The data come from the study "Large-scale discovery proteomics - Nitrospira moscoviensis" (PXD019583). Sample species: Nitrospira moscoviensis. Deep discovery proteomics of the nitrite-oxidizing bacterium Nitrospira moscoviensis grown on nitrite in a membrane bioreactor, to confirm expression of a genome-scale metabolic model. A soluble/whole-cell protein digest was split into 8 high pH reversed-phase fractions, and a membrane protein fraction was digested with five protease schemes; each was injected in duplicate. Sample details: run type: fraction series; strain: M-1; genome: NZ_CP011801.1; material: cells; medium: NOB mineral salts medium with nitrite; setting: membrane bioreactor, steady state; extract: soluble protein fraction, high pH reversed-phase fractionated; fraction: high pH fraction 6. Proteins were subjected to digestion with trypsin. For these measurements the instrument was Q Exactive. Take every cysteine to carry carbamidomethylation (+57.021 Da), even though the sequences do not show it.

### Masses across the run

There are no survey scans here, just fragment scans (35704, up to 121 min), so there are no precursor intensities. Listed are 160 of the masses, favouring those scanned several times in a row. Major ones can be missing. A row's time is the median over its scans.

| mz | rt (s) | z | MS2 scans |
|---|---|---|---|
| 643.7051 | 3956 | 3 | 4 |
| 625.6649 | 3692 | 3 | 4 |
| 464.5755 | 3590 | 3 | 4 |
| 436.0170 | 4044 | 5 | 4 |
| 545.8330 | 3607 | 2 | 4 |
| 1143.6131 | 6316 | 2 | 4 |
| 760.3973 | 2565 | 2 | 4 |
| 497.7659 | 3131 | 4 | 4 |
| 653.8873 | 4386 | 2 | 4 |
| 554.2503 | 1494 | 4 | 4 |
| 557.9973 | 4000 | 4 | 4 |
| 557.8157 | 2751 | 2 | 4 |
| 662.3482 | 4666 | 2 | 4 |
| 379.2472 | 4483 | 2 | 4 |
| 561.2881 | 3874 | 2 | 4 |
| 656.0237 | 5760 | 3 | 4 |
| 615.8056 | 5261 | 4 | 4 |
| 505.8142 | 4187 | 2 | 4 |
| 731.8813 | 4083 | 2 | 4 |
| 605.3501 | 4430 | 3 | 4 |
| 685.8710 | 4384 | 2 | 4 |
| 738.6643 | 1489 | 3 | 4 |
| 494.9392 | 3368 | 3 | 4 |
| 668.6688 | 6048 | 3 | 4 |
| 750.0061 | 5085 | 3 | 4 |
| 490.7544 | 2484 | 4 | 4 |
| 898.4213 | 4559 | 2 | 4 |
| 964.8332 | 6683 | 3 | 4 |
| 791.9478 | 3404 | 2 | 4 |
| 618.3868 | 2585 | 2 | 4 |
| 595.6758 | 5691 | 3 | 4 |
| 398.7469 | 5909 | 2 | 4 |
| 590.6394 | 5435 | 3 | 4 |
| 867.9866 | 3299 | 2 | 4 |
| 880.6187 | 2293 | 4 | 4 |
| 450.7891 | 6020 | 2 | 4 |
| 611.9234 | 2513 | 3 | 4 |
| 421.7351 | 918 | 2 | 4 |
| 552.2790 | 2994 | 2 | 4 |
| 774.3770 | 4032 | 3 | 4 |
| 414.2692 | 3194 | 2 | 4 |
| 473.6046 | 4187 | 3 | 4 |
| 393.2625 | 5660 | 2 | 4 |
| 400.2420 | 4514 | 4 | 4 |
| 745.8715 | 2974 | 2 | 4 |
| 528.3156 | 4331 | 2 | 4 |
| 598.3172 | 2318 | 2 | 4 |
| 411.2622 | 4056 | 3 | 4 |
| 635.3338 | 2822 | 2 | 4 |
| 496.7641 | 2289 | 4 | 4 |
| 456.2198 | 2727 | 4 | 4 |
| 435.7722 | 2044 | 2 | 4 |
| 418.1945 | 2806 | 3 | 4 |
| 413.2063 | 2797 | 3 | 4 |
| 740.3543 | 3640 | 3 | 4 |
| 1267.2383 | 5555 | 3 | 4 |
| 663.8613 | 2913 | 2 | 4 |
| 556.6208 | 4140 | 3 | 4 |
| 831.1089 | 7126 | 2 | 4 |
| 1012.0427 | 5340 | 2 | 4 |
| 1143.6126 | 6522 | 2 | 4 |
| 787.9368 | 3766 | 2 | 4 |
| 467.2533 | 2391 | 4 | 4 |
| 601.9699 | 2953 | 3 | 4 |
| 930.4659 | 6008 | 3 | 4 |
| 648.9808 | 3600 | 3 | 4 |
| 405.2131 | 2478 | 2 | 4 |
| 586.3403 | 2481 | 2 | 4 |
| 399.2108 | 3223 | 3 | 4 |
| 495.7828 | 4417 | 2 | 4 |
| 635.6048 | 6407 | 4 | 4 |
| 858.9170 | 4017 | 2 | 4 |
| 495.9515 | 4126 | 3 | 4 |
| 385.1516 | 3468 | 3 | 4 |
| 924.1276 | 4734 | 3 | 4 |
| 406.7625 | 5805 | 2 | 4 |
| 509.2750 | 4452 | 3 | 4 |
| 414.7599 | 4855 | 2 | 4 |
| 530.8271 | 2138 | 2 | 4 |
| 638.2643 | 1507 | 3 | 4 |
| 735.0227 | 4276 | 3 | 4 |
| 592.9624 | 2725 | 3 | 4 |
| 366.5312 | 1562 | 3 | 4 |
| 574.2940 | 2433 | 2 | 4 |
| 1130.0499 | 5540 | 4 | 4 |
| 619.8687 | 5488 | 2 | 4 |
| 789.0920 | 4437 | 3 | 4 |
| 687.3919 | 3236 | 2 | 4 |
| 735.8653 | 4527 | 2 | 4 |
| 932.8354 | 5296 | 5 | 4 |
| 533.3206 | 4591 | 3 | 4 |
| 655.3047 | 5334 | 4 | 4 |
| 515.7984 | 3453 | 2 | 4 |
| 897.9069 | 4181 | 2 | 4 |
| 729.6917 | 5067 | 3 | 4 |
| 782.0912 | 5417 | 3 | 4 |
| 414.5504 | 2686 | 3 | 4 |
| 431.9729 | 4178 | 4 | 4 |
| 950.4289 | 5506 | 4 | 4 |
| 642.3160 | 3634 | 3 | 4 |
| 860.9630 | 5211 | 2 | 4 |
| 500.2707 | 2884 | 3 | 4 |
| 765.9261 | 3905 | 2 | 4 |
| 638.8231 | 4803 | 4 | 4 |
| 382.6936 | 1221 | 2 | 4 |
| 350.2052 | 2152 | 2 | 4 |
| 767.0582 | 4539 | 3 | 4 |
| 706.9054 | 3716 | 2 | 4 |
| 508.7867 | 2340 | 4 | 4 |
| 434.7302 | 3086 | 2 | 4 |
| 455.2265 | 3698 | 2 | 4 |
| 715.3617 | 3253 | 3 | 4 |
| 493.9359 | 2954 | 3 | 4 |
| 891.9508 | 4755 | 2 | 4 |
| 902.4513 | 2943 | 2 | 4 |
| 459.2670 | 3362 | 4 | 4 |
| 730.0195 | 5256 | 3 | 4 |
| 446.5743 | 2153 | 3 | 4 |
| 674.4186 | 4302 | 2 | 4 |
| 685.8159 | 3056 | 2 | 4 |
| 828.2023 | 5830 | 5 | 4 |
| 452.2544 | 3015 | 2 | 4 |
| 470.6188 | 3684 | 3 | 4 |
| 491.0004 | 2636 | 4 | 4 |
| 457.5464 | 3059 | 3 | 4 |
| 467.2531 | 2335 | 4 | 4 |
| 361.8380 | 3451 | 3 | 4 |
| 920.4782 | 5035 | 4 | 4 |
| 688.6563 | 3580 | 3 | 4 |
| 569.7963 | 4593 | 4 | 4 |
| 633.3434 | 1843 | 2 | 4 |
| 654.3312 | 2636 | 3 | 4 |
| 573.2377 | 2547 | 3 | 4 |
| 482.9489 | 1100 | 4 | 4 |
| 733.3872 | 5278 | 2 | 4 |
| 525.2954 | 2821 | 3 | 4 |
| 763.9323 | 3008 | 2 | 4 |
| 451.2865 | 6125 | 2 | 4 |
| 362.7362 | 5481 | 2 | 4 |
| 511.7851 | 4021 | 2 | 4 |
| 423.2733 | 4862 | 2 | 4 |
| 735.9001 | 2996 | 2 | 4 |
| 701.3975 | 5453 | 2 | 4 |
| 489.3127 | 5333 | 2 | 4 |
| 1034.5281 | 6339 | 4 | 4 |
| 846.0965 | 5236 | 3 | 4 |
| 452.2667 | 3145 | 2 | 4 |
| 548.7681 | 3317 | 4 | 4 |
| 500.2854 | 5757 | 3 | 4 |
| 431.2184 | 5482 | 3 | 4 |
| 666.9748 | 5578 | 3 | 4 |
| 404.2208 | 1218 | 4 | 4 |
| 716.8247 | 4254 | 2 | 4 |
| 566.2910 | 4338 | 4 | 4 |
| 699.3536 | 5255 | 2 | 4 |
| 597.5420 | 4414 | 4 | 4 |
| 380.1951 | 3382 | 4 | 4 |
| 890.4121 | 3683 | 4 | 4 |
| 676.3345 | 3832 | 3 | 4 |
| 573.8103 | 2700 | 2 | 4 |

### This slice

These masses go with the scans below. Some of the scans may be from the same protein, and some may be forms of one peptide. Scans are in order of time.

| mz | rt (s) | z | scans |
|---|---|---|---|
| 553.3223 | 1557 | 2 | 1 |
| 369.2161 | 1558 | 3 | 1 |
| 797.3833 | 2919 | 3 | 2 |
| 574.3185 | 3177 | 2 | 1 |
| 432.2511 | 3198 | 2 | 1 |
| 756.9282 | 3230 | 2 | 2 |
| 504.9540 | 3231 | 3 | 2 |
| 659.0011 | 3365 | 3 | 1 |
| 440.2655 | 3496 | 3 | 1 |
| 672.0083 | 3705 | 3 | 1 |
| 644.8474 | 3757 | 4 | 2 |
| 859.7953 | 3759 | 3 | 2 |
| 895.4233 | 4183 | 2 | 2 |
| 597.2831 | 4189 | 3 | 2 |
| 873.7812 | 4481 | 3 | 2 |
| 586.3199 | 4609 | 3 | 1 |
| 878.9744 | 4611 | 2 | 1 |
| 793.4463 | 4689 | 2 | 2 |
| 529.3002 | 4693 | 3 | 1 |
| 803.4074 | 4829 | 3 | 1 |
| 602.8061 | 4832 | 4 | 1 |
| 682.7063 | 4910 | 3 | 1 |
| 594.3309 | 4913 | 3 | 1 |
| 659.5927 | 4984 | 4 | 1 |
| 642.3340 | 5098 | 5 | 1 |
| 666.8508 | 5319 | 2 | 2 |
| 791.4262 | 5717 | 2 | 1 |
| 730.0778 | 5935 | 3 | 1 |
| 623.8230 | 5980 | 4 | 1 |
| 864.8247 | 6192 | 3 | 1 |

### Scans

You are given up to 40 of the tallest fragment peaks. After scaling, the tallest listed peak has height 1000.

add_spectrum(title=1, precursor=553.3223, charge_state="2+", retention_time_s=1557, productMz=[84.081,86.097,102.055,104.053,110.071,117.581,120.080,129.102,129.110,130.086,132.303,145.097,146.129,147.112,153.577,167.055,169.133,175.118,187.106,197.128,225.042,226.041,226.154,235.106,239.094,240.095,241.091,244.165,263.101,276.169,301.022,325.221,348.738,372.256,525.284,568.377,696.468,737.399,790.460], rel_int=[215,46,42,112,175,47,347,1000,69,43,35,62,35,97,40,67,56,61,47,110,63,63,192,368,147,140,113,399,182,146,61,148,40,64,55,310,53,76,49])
Ion assignments:
mz,ion
147.112,y1+
244.165,y2+
372.256,y3+
568.377,y5+
696.468,y6+
348.738,y6++
263.101,b2+
129.102,y1-H2O+
130.086,y1-NH3+
226.154,y2-H2O+
235.106,a2+
325.221,internal-KPV
84.081,K-NH3 immonium
120.080,F immonium
Ranking:
* DFFKPVKPK (0.99)
From: Threonine synthase (thrC, A0A0K2GD70)

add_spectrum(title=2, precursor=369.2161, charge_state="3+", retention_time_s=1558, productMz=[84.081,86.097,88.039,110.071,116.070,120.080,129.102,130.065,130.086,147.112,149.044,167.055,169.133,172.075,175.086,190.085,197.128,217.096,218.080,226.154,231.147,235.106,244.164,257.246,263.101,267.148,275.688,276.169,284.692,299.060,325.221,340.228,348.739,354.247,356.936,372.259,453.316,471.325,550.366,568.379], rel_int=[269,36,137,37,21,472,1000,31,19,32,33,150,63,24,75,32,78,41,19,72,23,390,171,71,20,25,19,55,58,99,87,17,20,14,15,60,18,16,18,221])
Same neutral mass as scan 1, in a different charge state and at about the same time. The peaks in common include scan 1's b2+, y1+, y2+, y3+, y5+ and y6++.
Ion assignments:
mz,ion
147.112,y1+
244.164,y2+
372.259,y3+
471.325,y4+
568.379,y5+
284.692,y5++
348.739,y6++
263.101,b2+
129.102,y1-H2O+
130.086,y1-NH3+
226.154,y2-H2O+
354.247,y3-H2O+
453.316,y4-H2O+
340.228,y6-NH3++
88.039,a1+
235.106,a2+
169.133,internal-PV-CO
197.128,internal-PV
276.169,internal-FK
325.221,internal-KPV
84.081,K-NH3 immonium
120.080,F immonium
Ranking:
* DFFKPVKPK (0.99)
From: Threonine synthase (thrC, A0A0K2GD70)

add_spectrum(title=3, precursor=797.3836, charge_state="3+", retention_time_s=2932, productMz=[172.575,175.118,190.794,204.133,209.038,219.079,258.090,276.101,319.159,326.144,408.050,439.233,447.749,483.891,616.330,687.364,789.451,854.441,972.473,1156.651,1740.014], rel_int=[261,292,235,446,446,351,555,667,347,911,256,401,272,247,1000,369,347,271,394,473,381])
Ion assignments: no ion series assigned
Ranking: unidentified
Some peaks fit a peptide that may have been co-isolated: TSHITVVVAAPSLDGK, 2+, precursor 797.94. Ions: y2+ 204.133, y3+ 319.159, b3+ 326.144, b4+ 439.233, y6+ 616.330, y7+ 687.364, y12+ 1156.651

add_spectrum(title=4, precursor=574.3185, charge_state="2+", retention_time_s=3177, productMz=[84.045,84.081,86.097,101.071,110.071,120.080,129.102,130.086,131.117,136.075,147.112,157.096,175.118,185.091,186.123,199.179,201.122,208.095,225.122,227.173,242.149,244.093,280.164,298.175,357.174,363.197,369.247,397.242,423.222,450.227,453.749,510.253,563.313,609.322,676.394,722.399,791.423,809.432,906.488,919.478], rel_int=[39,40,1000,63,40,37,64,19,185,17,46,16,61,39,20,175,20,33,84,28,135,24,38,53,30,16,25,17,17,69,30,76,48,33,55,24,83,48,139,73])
Ion assignments:
mz,ion
147.112,y1+
423.222,y3+
510.253,y4+
609.322,y5+
722.399,y6+
809.432,y7+
906.488,y8+
453.749,y8++
242.149,b2+
129.102,y1-H2O+
130.086,y1-NH3+
791.423,y7-H2O+
225.122,b2-NH3+
157.096,internal-PS-CO
185.091,internal-PS
201.122,internal-SL
280.164,internal-PSL-H2O
298.175,internal-PSL
397.242,internal-PSLV
84.045,E-H2O immonium
84.081,K-NH3 immonium
86.097,L/I immonium
101.071,Q immonium
120.080,F immonium
Ranking:
* IQPSLVSFEK (0.99)
From: Threonine synthase (thrC, A0A0K2GD70)
Apparently also in the isolation window: IIQDLLSSTR, 2+, precursor 573.33. Ions: y1+ 175.118, b2+ 227.173, y3+ 363.197, y4+ 450.227, y5+ 563.313, y6+ 676.394, y8+ 919.478

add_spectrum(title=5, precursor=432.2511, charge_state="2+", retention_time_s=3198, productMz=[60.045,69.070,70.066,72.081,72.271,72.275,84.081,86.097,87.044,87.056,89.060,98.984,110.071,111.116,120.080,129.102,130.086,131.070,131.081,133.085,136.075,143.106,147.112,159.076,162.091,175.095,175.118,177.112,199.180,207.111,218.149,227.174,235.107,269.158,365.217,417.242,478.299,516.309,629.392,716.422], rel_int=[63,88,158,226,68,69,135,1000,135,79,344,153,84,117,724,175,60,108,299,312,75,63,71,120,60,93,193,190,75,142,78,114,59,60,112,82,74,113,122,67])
Ion assignments:
mz,ion
175.118,y1+
417.242,y3+
516.309,y4+
629.392,y5+
716.422,y6+
235.107,b2+
207.111,a2+
60.045,S immonium
72.081,V immonium
86.097,L/I immonium
120.080,F immonium
Ranking:
* FSLVLER (0.99)
From: Putative stress response protein (yjbJ, A0A0K2GIL0)

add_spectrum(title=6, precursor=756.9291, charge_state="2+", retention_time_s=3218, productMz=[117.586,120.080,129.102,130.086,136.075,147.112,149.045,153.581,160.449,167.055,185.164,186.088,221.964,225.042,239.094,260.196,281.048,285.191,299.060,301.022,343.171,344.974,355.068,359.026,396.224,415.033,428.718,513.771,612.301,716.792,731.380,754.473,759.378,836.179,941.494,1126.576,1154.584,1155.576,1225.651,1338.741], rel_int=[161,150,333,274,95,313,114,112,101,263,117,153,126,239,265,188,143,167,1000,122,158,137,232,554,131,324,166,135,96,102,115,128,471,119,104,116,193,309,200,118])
Ion assignments:
mz,ion
147.112,y1+
260.196,y2+
754.473,y7+
343.171,b3+
612.301,b6+
759.378,b7+
428.718,b8++
513.771,b10++
1154.584,b11+
129.102,y1-H2O+
130.086,y1-NH3+
1338.741,y13-H2O+
731.380,a7+
396.224,internal-PLGQ
120.080,F immonium
Ranking:
* RGEPATFPLGQVIK (0.99)
From: Peptidyl-prolyl cis-trans isomerase (fkpA, A0A0K2GB55)

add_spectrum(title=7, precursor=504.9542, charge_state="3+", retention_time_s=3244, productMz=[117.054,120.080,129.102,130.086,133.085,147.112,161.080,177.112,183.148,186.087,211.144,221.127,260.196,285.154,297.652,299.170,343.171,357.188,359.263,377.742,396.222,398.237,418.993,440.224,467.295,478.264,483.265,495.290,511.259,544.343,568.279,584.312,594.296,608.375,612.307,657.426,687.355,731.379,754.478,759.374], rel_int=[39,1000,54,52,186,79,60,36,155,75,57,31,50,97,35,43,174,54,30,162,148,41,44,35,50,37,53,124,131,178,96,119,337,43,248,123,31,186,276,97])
The same neutral mass as scan 6, in a different charge state and at about the same time. Shared peaks include scan 6's b3+, b6+, b7+, y1+, y2+ and y7+.
Ion assignments:
mz,ion
147.112,y1+
260.196,y2+
359.263,y3+
544.343,y5+
657.426,y6+
754.478,y7+
377.742,y7++
343.171,b3+
440.224,b4+
511.259,b5+
612.307,b6+
759.374,b7+
129.102,y1-H2O+
130.086,y1-NH3+
594.296,b6-H2O+
297.652,b6-H2O++
483.265,a5+
584.312,a6+
731.379,a7+
183.148,internal-PL-CO
186.087,internal-GQ
211.144,internal-PL
285.154,internal-GQV
299.170,internal-LGQ
396.222,internal-PLGQ
398.237,internal-LGQV
495.290,internal-PLGQV
608.375,internal-PLGQVI
120.080,F immonium
Ranking:
* RGEPATFPLGQVIK (0.99)
From: Peptidyl-prolyl cis-trans isomerase (fkpA, A0A0K2GB55)

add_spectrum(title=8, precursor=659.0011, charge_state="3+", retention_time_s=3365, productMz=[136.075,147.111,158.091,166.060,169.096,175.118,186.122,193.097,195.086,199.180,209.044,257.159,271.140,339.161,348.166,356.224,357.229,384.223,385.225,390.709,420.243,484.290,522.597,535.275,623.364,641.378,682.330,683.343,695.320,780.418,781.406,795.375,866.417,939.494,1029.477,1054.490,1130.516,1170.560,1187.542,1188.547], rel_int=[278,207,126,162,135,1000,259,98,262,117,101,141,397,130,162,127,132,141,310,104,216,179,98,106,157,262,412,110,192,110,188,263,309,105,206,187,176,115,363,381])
Ion assignments:
mz,ion
147.111,y1+
420.243,y4+
535.275,y5+
682.330,y6+
781.406,y7+
939.494,y9+
1054.490,y10+
695.320,b6+
348.166,b6++
339.161,b6-H2O++
136.075,Y immonium
Ranking:
* VHYHGTLIDGTVFDSSVK (0.90)
From: Peptidyl-prolyl cis-trans isomerase (fkpA, A0A0K2GB55)
Apparently also in the isolation window: KGTYAYFYFR, 2+, precursor 658.32. Ions: y1+ 175.118, b2+ 186.122, y5+ 795.375, y6+ 866.417, y7+ 1029.477, y9+ 1187.542

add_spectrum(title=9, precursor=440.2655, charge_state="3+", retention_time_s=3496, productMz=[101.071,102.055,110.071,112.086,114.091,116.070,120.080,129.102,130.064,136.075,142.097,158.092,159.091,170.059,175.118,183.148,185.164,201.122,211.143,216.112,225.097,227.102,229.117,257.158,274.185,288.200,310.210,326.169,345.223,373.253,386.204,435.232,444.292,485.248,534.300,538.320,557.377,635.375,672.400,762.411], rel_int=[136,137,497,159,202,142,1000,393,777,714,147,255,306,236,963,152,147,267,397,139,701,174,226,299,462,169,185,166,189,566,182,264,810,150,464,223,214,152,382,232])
Ion assignments:
mz,ion
175.118,y1+
274.185,y2+
373.253,y3+
444.292,y4+
557.377,y5+
672.400,y6+
225.097,b2+
435.232,b4+
534.300,b5+
762.411,b7+
158.092,y1-NH3+
257.158,y2-NH3+
183.148,internal-PL-CO
201.122,internal-ID-CO
211.143,internal-PL
229.117,internal-ID
310.210,internal-PLV
538.320,internal-PLVID
110.071,H immonium
112.086,R-NH3 immonium
Ranking:
* SHPLVIDLAVVR (0.99)
From: PilZ domain-containing protein (NITMOv2_3916, A0A0K2GI58)

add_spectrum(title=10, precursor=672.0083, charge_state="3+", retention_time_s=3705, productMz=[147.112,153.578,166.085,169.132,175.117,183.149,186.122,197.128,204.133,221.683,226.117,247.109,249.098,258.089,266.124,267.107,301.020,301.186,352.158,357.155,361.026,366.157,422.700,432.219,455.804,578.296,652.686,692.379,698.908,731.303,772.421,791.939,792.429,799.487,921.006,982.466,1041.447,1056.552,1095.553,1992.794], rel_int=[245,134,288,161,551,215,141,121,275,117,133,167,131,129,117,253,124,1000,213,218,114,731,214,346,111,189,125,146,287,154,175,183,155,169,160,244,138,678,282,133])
Ion assignments:
mz,ion
175.117,y1+
799.487,y8+
1056.552,y10+
267.107,b2+
247.109,b4++
731.303,b6+
366.157,b6++
422.700,b7++
249.098,b2-H2O+
357.155,b6-H2O++
Ranking:
* HEPETHLIPCVLNVAAGR picked at isotope +1 (0.60)
From: UDP-glucose 4-epimerase (galE, A0A0K2GF41), if the peptide is right

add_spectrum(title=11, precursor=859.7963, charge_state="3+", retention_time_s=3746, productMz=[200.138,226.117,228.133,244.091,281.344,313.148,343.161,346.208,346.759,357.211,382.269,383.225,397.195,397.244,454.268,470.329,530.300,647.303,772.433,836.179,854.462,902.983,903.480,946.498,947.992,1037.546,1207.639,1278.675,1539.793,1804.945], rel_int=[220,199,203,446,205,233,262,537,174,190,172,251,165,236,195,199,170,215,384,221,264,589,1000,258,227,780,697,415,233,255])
Ion assignments:
mz,ion
530.300,y5+
1037.546,y9+
1207.639,y11+
1278.675,y12+
854.462,y17++
946.498,y19++
357.211,b3+
772.433,b7+
1804.945,b18+
902.983,b18++
200.138,internal-QV-CO
228.133,internal-QV
244.091,internal-DQ
313.148,internal-PGGT
343.161,internal-DQV
903.480,b18++ M+1
Ranking:
* LKDQVTSPGGTTIAGLHQLEQGGLR picked at isotope +1 (0.90)
From: Pyrroline-5-carboxylate reductase (proC, A0A0K2G8X8)

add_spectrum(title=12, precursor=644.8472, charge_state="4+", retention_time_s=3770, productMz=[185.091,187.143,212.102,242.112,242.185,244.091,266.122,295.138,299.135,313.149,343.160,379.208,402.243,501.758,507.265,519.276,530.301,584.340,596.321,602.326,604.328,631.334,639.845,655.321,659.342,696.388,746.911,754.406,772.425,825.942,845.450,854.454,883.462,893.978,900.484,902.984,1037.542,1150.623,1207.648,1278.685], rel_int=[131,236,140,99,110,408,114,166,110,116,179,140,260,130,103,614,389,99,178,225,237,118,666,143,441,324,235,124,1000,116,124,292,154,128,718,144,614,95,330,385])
Ion assignments:
mz,ion
402.243,y4+
530.301,y5+
659.342,y6+
900.484,y8+
1037.542,y9+
519.276,y9++
1150.623,y10+
1207.648,y11+
604.328,y11++
1278.685,y12+
639.845,y12++
696.388,y13++
746.911,y14++
825.942,y16++
854.454,y17++
631.334,y19+++
242.185,b2+
584.340,b5+
902.984,b18++
602.326,b18+++
883.462,y8-NH3+
845.450,y17-H2O++
754.406,b7-H2O+
893.978,b18-H2O++
185.091,internal-SP
212.102,internal-PGG
242.112,internal-SPG
244.091,internal-DQ
266.122,internal-HQ
299.135,internal-SPGG
313.149,internal-PGGT
343.160,internal-DQV
379.208,internal-LHQ
Ranking:
* LKDQVTSPGGTTIAGLHQLEQGGLR (0.99)
From: Pyrroline-5-carboxylate reductase (proC, A0A0K2G8X8)

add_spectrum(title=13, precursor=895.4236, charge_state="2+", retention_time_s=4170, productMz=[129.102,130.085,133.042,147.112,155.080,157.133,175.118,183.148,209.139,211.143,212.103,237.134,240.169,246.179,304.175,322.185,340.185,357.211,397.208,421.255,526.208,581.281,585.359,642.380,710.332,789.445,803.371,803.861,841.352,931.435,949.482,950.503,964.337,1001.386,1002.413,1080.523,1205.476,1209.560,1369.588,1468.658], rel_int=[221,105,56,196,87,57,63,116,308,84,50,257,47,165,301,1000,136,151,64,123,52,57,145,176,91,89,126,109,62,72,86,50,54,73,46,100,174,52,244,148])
Ion assignments:
mz,ion
147.112,y1+
246.179,y2+
585.359,y5+
642.380,y6+
789.445,y7+
949.482,y8+
1080.523,y9+
1209.560,y10+
1369.588,y11+
1468.658,y12+
803.371,y13++
322.185,b3+
421.255,b4+
581.281,b5+
710.332,b6+
1001.386,b8+
1205.476,b10+
129.102,y1-H2O+
130.085,y1-NH3+
357.211,y3-H2O+
304.175,b3-H2O+
157.133,a2+
155.080,internal-GP
183.148,internal-PL-CO
209.139,internal-HV-CO
211.143,internal-PL
237.134,internal-HV
340.185,internal-PLE
397.208,internal-GPLE
526.208,internal-HVCE
133.042,C(cam) immonium
Ranking:
* AIHVCEMCFGPLEVK (0.99)
From: Threonine synthase (thrC, A0A0K2GD70)

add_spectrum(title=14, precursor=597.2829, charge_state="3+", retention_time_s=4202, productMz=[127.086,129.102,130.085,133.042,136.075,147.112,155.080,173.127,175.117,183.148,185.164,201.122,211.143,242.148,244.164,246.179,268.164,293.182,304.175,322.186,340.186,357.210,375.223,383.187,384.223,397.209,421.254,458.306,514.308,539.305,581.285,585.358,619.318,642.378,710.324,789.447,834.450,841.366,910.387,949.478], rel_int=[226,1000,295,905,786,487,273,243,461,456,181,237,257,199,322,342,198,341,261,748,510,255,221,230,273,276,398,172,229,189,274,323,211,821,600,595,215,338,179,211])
The same neutral mass as scan 13, in a different charge state. Shared peaks include that scan's b5+, b6+, y1+, y2+, y5+, y6+, y7+ and y8+.
Ion assignments:
mz,ion
147.112,y1+
246.179,y2+
375.223,y3+
585.358,y5+
293.182,y5++
642.378,y6+
789.447,y7+
949.478,y8+
322.186,b3+
421.254,b4+
581.285,b5+
710.324,b6+
841.366,b7+
129.102,y1-H2O+
130.085,y1-NH3+
357.210,y3-H2O+
304.175,b3-H2O+
127.086,internal-GP-CO
155.080,internal-GP
183.148,internal-PL-CO
211.143,internal-PL
268.164,internal-GPL
340.186,internal-PLE
397.209,internal-GPLE
133.042,C(cam) immonium
Ranking:
* AIHVCEMCFGPLEVK (0.99)
From: Threonine synthase (thrC, A0A0K2GD70)

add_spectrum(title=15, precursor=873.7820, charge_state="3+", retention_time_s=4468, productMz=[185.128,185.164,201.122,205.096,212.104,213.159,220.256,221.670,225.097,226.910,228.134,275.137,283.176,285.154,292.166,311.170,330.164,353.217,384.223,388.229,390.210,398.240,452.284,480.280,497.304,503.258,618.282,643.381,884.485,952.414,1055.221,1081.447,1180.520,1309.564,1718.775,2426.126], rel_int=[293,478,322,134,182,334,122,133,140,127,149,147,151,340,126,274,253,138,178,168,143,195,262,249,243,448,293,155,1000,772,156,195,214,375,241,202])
Ion assignments:
mz,ion
388.229,y3+
503.258,y4+
618.282,y5+
952.414,y8+
1081.447,y9+
1180.520,y10+
1309.564,y11+
213.159,b2+
384.223,b4+
497.304,b5+
480.280,b5-NH3+
185.164,a2+
212.104,internal-PN
228.134,internal-NL
285.154,internal-LGN
292.166,internal-YK
311.170,internal-PNV
398.240,internal-LGNL
Ranking:
* VLGNLIYKPNVVEVEGNYDDVNR (0.99)
From: Threonine synthase (thrC, A0A0K2GD70)

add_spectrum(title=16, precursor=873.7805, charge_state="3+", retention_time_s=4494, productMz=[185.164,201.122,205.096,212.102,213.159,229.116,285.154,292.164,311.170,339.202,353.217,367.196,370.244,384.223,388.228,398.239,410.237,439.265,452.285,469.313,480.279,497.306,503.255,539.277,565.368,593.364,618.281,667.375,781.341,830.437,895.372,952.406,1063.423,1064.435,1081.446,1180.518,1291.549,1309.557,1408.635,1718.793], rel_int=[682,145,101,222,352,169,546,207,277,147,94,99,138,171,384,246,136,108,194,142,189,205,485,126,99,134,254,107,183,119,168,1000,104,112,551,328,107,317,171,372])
Same precursor as scan 15 and at about the same time. Shared peaks include scan 15's b5+, y3+, y4+, y5+, y8+, y9+, y10+ and y11+.
Ion assignments:
mz,ion
388.228,y3+
503.255,y4+
618.281,y5+
781.341,y6+
952.406,y8+
1081.446,y9+
1180.518,y10+
1309.557,y11+
1408.635,y12+
1718.793,y15+
213.159,b2+
384.223,b4+
497.306,b5+
1291.549,y11-H2O+
367.196,b4-NH3+
480.279,b5-NH3+
593.364,b6-NH3+
185.164,a2+
469.313,a5+
201.122,internal-VE-CO
212.102,internal-PN
229.116,internal-VE
285.154,internal-LGN
292.164,internal-YK
311.170,internal-PNV
398.239,internal-LGNL
410.237,internal-PNVV
439.265,internal-KPNV
539.277,internal-PNVVE
Ranking:
* VLGNLIYKPNVVEVEGNYDDVNR (0.99)
From: Threonine synthase (thrC, A0A0K2GD70)

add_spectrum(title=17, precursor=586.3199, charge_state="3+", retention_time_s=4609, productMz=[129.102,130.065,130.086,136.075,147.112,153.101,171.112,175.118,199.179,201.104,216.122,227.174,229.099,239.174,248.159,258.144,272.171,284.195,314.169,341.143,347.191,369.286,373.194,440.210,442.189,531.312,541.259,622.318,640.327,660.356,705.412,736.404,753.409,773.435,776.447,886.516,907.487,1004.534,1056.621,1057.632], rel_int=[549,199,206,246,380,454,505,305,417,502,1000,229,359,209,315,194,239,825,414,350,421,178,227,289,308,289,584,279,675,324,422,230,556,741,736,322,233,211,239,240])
Ion assignments:
mz,ion
147.112,y1+
248.159,y2+
705.412,y7+
776.447,y8+
907.487,y9+
1004.534,y10+
442.189,b4+
541.259,b5+
640.327,b6+
753.409,b7+
129.102,y1-H2O+
130.086,y1-NH3+
622.318,b6-H2O+
171.112,a2+
258.144,internal-GSL
341.143,internal-PDQ
440.210,internal-PDQV
Ranking:
* TPDQVVIPMASGSLLTK (0.99)
From: Threonine synthase (thrC, A0A0K2GD70)
Apparently also in the isolation window: IGLILEAIAEK, 2+, precursor 585.36. Ions: b3+ 284.195, y3+ 347.191, y5+ 531.312, y6+ 660.356, y7+ 773.435, y8+ 886.516, y10+ 1056.621

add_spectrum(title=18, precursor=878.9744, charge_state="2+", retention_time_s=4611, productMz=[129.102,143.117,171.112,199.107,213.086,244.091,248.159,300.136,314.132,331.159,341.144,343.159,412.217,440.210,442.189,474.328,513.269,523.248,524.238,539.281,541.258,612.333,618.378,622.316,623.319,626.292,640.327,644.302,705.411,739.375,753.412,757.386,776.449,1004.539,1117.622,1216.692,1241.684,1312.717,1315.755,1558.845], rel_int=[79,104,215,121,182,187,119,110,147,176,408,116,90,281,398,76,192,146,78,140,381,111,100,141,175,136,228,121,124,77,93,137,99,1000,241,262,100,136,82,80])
Same neutral mass as scan 17, in a different charge state and at about the same time. The peaks in common include that scan's b4+, b5+, b6+, b7+, y2+, y7+, y8+ and y10+.
Ion assignments:
mz,ion
248.159,y2+
474.328,y4+
618.378,y6+
705.411,y7+
776.449,y8+
1004.539,y10+
1117.622,y11+
1216.692,y12+
1315.755,y13+
1558.845,y15+
199.107,b2+
314.132,b3+
442.189,b4+
541.258,b5+
640.327,b6+
753.412,b7+
129.102,y1-H2O+
523.248,b5-H2O+
524.238,b5-NH3+
622.316,b6-H2O+
171.112,a2+
612.333,a6+
213.086,internal-PD
244.091,internal-DQ
300.136,internal-PMA
341.144,internal-PDQ
343.159,internal-DQV
440.210,internal-PDQV
539.281,internal-PDQVV
Ranking:
* TPDQVVIPMASGSLLTK (0.99)
From: Threonine synthase (thrC, A0A0K2GD70)

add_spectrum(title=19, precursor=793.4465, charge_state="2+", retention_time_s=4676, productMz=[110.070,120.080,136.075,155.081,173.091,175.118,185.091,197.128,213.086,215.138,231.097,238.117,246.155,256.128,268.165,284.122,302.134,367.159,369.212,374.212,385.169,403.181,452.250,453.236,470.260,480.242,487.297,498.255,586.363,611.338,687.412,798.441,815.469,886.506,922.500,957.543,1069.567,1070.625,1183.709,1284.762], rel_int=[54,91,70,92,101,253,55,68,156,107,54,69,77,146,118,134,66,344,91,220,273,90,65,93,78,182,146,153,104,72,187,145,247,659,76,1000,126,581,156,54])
Ion assignments:
mz,ion
175.118,y1+
246.155,y2+
374.212,y4+
487.297,y5+
586.363,y6+
687.412,y7+
815.469,y8+
886.506,y9+
957.543,y10+
1070.625,y11+
1183.709,y12+
1284.762,y13+
231.097,b2+
302.134,b3+
403.181,b4+
798.441,y8-NH3+
213.086,b2-H2O+
284.122,b3-H2O+
385.169,b4-H2O+
498.255,b5-H2O+
611.338,b6-H2O+
155.081,internal-TA-H2O
173.091,internal-TA
197.128,internal-TL-H2O
215.138,internal-TL
Ranking:
* ETATLLAAQTVLGAAR (0.99)
From: Pyrroline-5-carboxylate reductase (proC, A0A0K2G8X8)

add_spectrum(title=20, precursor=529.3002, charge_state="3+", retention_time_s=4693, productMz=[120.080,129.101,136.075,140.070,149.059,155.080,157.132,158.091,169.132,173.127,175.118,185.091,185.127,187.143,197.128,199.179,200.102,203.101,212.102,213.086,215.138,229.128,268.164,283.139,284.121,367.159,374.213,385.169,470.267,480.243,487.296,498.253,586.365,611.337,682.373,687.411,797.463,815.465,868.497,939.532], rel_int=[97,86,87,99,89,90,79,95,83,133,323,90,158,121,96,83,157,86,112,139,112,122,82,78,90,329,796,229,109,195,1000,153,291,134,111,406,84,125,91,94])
The same neutral mass as scan 19, in a different charge state and at about the same time. Recurring here: scan 19's y1+, y4+, y5+, y6+, y7+ and y8+.
Ion assignments:
mz,ion
175.118,y1+
374.213,y4+
487.296,y5+
586.365,y6+
687.411,y7+
815.465,y8+
158.091,y1-NH3+
229.128,y2-NH3+
470.267,y5-NH3+
797.463,y8-H2O+
868.497,y9-H2O+
939.532,y10-H2O+
213.086,b2-H2O+
284.121,b3-H2O+
385.169,b4-H2O+
498.253,b5-H2O+
611.337,b6-H2O+
682.373,b7-H2O+
203.101,a2+
157.132,internal-LA-CO
185.127,internal-LA
187.143,internal-TL-CO
197.128,internal-TL-H2O
200.102,internal-AQ
215.138,internal-TL
Ranking:
* ETATLLAAQTVLGAAR (0.90)
From: Pyrroline-5-carboxylate reductase (proC, A0A0K2G8X8)

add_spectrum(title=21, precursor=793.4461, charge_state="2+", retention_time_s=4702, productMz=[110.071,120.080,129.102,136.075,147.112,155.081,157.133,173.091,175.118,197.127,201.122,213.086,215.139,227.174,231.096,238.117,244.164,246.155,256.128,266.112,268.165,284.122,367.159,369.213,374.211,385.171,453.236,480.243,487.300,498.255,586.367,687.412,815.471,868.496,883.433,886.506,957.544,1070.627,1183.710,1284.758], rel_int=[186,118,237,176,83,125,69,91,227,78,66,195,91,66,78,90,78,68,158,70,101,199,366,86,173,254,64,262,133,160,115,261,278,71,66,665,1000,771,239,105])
The same precursor as scan 19 and at about the same time. Recurring here: that scan's y6+, y7+, y8+, y9+, y10+, y11+, y12+ and y13+.
Ion assignments:
mz,ion
175.118,y1+
246.155,y2+
374.211,y4+
487.300,y5+
586.367,y6+
687.412,y7+
815.471,y8+
886.506,y9+
957.544,y10+
1070.627,y11+
1183.710,y12+
1284.758,y13+
231.096,b2+
868.496,y9-H2O+
213.086,b2-H2O+
284.122,b3-H2O+
385.171,b4-H2O+
498.255,b5-H2O+
155.081,internal-TA-H2O
173.091,internal-TA
197.127,internal-TL-H2O
201.122,internal-TV
215.139,internal-TL
227.174,internal-LL
Ranking:
* ETATLLAAQTVLGAAR (0.99)
From: Pyrroline-5-carboxylate reductase (proC, A0A0K2G8X8)

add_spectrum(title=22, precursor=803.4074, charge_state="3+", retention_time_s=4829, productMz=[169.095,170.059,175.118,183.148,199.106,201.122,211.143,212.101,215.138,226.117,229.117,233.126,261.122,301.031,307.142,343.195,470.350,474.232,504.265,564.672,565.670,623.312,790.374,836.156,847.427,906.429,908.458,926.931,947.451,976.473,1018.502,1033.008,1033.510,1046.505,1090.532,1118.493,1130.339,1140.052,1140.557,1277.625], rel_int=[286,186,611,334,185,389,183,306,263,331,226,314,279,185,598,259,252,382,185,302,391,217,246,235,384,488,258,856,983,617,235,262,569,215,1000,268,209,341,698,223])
Ion assignments:
mz,ion
175.118,y1+
906.429,y7+
790.374,y13++
926.931,y15++
976.473,y16++
1033.008,y17++
1140.052,y19++
343.195,b3+
211.143,b2-NH3+
1033.510,y17++ M+1
1140.557,y19++ M+1
Ranking:
* KVDLVCIASFRPDCLEEVTR picked at isotope +1 (0.90)
From: Spore protein YkvP/CgeB glycosyl transferase-like domain-containing protein (NITMOv2_3517, A0A0K2GGE9)

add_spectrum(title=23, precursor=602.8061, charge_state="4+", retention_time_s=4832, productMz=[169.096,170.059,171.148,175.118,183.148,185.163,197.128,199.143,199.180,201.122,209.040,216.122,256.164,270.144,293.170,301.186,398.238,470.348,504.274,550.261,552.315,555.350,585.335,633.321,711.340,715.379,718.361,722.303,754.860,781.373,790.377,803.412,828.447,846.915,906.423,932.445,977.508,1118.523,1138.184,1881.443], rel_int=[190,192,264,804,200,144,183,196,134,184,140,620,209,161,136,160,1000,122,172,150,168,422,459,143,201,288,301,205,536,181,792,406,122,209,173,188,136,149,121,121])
Ion assignments:
mz,ion
175.118,y1+
504.274,y4+
633.321,y5+
906.423,y7+
1118.523,y9+
711.340,y11++
754.860,y12++
790.377,y13++
846.915,y14++
555.350,b5+
715.379,b6+
781.373,y13-H2O++
Ranking:
* KVDLVCIASFRPDCLEEVTR picked at isotope +1 (0.99)
From: Spore protein YkvP/CgeB glycosyl transferase-like domain-containing protein (NITMOv2_3517, A0A0K2GGE9)

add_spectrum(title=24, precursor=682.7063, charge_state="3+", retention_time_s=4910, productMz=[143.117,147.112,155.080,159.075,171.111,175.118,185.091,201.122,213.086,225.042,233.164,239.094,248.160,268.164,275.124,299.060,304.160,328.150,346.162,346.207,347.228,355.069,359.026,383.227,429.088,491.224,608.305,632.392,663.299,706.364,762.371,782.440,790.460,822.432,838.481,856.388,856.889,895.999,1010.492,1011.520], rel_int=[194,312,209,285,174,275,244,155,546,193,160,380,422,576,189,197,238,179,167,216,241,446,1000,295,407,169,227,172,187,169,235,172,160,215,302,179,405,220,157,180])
Ion assignments:
mz,ion
147.112,y1+
248.160,y2+
347.228,y3+
632.392,y6+
790.460,y8+
838.481,y16++
895.999,y17++
159.075,b2+
822.432,b8-H2O+
Ranking:
* SAPDLSLRDTLSSAATIVTK (0.90)
From: PhoH-like protein (ybeZ, A0A0K2GJL4)

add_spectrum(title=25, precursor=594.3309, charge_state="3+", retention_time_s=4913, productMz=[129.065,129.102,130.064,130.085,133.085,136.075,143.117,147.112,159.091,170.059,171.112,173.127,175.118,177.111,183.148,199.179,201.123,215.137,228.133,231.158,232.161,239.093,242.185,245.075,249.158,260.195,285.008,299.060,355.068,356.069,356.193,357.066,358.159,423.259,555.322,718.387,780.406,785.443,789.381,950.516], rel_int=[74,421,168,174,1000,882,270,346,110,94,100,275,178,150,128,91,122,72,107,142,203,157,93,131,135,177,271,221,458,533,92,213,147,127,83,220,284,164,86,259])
Ion assignments:
mz,ion
147.112,y1+
260.195,y2+
423.259,y3+
780.406,y6+
950.516,y8+
555.322,b6+
718.387,b7+
129.102,y1-H2O+
130.085,y1-NH3+
242.185,y2-H2O+
356.193,internal-NLGA
358.159,internal-LDE
136.075,Y immonium
Ranking:
* AKNLGAYLGLDELYIK (0.90)
From: Threonine synthase (thrC, A0A0K2GD70)

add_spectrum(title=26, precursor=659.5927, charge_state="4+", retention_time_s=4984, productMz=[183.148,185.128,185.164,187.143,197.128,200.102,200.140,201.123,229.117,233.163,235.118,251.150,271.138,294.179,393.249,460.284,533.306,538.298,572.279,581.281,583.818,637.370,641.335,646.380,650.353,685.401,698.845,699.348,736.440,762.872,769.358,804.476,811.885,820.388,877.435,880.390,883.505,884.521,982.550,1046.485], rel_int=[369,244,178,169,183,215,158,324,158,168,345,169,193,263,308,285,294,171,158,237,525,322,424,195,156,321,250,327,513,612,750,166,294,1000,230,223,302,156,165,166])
Ion assignments:
mz,ion
460.284,y4+
583.818,y10++
641.335,y11++
698.845,y12++
762.872,y14++
820.388,y15++
197.128,b2+
538.298,b5+
637.370,b6+
736.440,b7+
883.505,b8+
811.885,y15-NH3++
201.123,internal-ID-CO
229.117,internal-ID
294.179,internal-PPV
393.249,internal-PPVV
699.348,y12++ M+1
Ranking:
* VPFPPVVFIDGADDANIRHDVVSR (0.90)
From: Spore protein YkvP/CgeB glycosyl transferase-like domain-containing protein (NITMOv2_3517, A0A0K2GGE9)

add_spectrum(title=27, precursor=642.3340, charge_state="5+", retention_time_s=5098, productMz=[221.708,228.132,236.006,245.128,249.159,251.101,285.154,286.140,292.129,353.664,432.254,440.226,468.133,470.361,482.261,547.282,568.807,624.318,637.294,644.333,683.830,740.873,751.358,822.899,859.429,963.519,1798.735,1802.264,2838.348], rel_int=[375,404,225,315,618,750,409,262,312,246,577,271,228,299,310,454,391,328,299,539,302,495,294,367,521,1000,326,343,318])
Ion assignments:
mz,ion
963.519,y8+
482.261,y8++
228.132,b2+
285.154,b3+
Ranking:
* NLGAYLGLDELYIKNDTVNHPTLSFKDR picked at isotope +1 (0.35)
* NLGAYLGLDELYIKNDTVN(deam)HPTLSFKDR (0.10)
* NLGAYLGLDELYIKN(deam)DTVNHPTLSFKDR (0.10)
From: Threonine synthase (thrC, A0A0K2GD70), if the peptide is right

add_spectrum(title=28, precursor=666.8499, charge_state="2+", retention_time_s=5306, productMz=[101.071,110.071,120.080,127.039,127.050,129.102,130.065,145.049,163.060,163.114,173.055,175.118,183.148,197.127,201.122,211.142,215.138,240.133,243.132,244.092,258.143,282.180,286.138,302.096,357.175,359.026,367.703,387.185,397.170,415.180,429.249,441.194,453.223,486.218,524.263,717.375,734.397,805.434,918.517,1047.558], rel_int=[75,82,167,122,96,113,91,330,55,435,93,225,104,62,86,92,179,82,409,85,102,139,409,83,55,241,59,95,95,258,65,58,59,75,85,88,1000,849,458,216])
Ion assignments:
mz,ion
175.118,y1+
453.223,y3+
524.263,y4+
734.397,y6+
367.703,y6++
805.434,y7+
918.517,y8+
1047.558,y9+
173.055,b2+
286.138,b3+
415.180,b4+
717.375,y6-NH3+
397.170,b4-H2O+
258.143,a3+
387.185,a4+
183.148,internal-PL-CO
211.142,internal-PL
215.138,internal-IE-CO
243.132,internal-IE
282.180,internal-IAP
429.249,internal-PLAF
120.080,F immonium
Ranking:
* GDIEIAPLAFMR (0.99)
From: PhoH-like protein (ybeZ, A0A0K2GJL4)

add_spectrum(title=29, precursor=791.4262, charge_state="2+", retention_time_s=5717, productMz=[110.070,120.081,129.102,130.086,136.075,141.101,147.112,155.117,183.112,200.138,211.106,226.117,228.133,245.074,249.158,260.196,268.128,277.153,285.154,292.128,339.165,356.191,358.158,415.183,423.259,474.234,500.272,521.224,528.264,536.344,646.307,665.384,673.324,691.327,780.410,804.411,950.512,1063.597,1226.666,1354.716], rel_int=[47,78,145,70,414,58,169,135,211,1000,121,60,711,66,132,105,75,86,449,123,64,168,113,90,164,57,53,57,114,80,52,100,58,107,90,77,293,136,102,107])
Compared with scan 25, the neutral mass is about 199.13 Da lighter. Shared peaks include scan 25's y1+, y2+, y3+, y6+ and y8+. Moved by the same mass: scan 25's b6+ to 356.191 (b4+ here).
Ion assignments:
mz,ion
147.112,y1+
260.196,y2+
423.259,y3+
536.344,y4+
665.384,y5+
780.410,y6+
950.512,y8+
1063.597,y9+
1226.666,y10+
1354.716,y12+
228.133,b2+
285.154,b3+
356.191,b4+
129.102,y1-H2O+
130.086,y1-NH3+
211.106,b2-NH3+
268.128,b3-NH3+
339.165,b4-NH3+
200.138,a2+
245.074,internal-DE
249.158,internal-YL-CO
277.153,internal-YL
292.128,internal-GAY
358.158,internal-LDE
415.183,internal-GLDE
521.224,internal-DELY
136.075,Y immonium
Ranking:
* NLGAYLGLDELYIK (0.99)
From: Threonine synthase (thrC, A0A0K2GD70)

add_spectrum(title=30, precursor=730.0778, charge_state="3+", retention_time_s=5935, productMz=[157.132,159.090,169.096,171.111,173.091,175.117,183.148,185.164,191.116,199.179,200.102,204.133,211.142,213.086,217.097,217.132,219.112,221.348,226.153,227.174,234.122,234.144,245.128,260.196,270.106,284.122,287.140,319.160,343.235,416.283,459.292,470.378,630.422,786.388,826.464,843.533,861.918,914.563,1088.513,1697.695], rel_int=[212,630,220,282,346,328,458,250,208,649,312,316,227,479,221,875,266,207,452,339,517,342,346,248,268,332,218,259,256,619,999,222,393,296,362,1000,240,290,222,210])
Ion assignments:
mz,ion
260.196,y2+
416.283,y4+
630.422,y6+
843.533,y9+
914.563,y10+
227.174,b2+
826.464,b8+
199.179,a2+
Ranking:
* LLAQTEGIFAETAGGVTIGVLK (0.90)
From: Threonine synthase (thrC, A0A0K2GD70)

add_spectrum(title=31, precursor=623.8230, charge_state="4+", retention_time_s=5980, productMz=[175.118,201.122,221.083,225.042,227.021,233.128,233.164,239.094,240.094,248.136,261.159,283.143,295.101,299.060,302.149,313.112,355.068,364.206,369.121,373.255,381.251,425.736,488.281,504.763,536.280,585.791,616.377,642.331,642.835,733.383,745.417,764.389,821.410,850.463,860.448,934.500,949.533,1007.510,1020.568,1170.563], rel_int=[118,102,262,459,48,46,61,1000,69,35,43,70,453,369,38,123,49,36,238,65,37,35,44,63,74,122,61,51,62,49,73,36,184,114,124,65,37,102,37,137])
Ion assignments:
mz,ion
175.118,y1+
373.255,y3+
488.281,y4+
616.377,y5+
745.417,y6+
860.448,y7+
1007.510,y8+
1170.563,y9+
585.791,y9++
642.331,y10++
536.280,b5+
764.389,b7+
821.410,b8+
934.500,b9+
364.206,y6-H2O++
201.122,a2+
642.835,y10++ M+1
Ranking:
* DILHGIDGIQFIYFDEKDVVR (0.99)
From: PhoH-like protein (ybeZ, A0A0K2GJL4)

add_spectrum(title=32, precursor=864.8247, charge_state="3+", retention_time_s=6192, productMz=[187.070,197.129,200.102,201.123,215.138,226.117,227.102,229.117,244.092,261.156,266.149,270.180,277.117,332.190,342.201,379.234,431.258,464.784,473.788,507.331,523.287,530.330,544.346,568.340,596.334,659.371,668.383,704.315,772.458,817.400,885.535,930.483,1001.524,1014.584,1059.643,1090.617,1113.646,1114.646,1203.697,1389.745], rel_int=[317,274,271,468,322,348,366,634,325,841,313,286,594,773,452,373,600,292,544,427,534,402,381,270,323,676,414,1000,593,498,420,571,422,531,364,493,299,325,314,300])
Ion assignments:
mz,ion
261.156,y2+
332.190,y3+
431.258,y4+
544.346,y5+
659.371,y6+
772.458,y7+
885.535,y8+
1014.584,y9+
1113.646,y10+
1389.745,y12+
523.287,b6+
1090.617,b12+
1203.697,b13+
226.117,internal-PGA
266.149,internal-PPA
342.201,internal-VEL
379.234,internal-PPAI
1114.646,y10+ M+1
Ranking:
* GSPPAIKPGATLIFEVELLDIVANK (0.99)
From: Peptidyl-prolyl cis-trans isomerase (fkpA, A0A0K2GB55)

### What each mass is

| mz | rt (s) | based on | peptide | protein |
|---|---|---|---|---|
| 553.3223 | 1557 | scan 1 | DFFKPVKPK | thrC |
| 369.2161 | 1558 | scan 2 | DFFKPVKPK | thrC |
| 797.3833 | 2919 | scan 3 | unlabelled | - |
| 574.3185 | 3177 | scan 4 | IQPSLVSFEK | thrC |
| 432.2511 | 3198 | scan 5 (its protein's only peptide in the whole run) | FSLVLER | yjbJ (rests on one peptide) |
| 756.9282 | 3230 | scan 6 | RGEPATFPLGQVIK | fkpA |
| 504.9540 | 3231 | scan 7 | RGEPATFPLGQVIK | fkpA |
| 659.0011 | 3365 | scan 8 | VHYHGTLIDGTVFDSSVK | fkpA |
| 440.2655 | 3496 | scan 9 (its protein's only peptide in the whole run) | SHPLVIDLAVVR | PilZ domain-containing protein (A0A0K2GI58) (rests on one peptide) |
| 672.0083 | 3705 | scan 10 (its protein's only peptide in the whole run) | HEPETHLIPCVLNVAAGR picked at isotope +1 (uncertain) | galE, if the peptide is right (rests on one peptide) |
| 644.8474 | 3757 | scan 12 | LKDQVTSPGGTTIAGLHQLEQGGLR | proC |
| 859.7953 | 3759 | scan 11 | LKDQVTSPGGTTIAGLHQLEQGGLR picked at isotope +1 | proC |
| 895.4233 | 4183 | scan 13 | AIHVCEMCFGPLEVK | thrC |
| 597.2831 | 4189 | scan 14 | AIHVCEMCFGPLEVK | thrC |
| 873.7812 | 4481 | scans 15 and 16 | VLGNLIYKPNVVEVEGNYDDVNR | thrC |
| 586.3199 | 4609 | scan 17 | TPDQVVIPMASGSLLTK | thrC |
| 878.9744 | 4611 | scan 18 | TPDQVVIPMASGSLLTK | thrC |
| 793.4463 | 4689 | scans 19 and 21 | ETATLLAAQTVLGAAR | proC |
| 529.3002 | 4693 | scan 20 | ETATLLAAQTVLGAAR | proC |
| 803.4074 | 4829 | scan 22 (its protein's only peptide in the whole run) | KVDLVCIASFRPDCLEEVTR picked at isotope +1 | Spore protein YkvP/CgeB glycosyl transferase-like domain-containing protein (A0A0K2GGE9) (rests on one peptide) |
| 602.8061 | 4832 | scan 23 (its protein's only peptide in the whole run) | KVDLVCIASFRPDCLEEVTR picked at isotope +1 | Spore protein YkvP/CgeB glycosyl transferase-like domain-containing protein (A0A0K2GGE9) (rests on one peptide) |
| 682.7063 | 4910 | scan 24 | SAPDLSLRDTLSSAATIVTK | ybeZ |
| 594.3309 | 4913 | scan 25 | AKNLGAYLGLDELYIK | thrC |
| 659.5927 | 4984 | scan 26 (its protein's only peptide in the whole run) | VPFPPVVFIDGADDANIRHDVVSR | Spore protein YkvP/CgeB glycosyl transferase-like domain-containing protein (A0A0K2GGE9) (rests on one peptide) |
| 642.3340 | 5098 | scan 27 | NLGAYLGLDELYIKNDTVNHPTLSFKDR picked at isotope +1 (only a guess) | thrC, if the peptide is right |
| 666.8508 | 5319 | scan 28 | GDIEIAPLAFMR | ybeZ |
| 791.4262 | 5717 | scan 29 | NLGAYLGLDELYIK | thrC |
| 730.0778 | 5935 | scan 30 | LLAQTEGIFAETAGGVTIGVLK | thrC |
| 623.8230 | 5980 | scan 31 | DILHGIDGIQFIYFDEKDVVR | ybeZ |
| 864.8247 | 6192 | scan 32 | GSPPAIKPGATLIFEVELLDIVANK | fkpA |

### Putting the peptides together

- Scans 1, 2, 4, 13, 14, 15, 16, 17, 18, 25, 29 and 30: 8 peptides of Threonine synthase (thrC, A0A0K2GD70). These scans cover residues 20-34, 83-98, 165-187, 228-244, 285-293, 335-356 and 395-404 of its 416 residues. Scan 27 may belong here too.
- Scans 6, 7, 8 and 32: 3 peptides of Peptidyl-prolyl cis-trans isomerase (fkpA, A0A0K2GB55). These scans cover residues 142-173 and 202-226 of its 226 residues.
- Scans 11, 12, 19, 20 and 21: 2 peptides of Pyrroline-5-carboxylate reductase (proC, A0A0K2G8X8). These scans cover residues 202-217 and 229-253 of its 272 residues.
- Scans 22, 23 and 26: 2 peptides of Spore protein YkvP/CgeB glycosyl transferase-like domain-containing protein (NITMOv2_3517, A0A0K2GGE9). These scans cover residues 71-90 and 95-118 of its 362 residues.
- Scans 24, 28 and 31: 3 peptides of PhoH-like protein (ybeZ, A0A0K2GJL4). These scans cover residues 91-110, 215-226 and 285-305 of its 359 residues.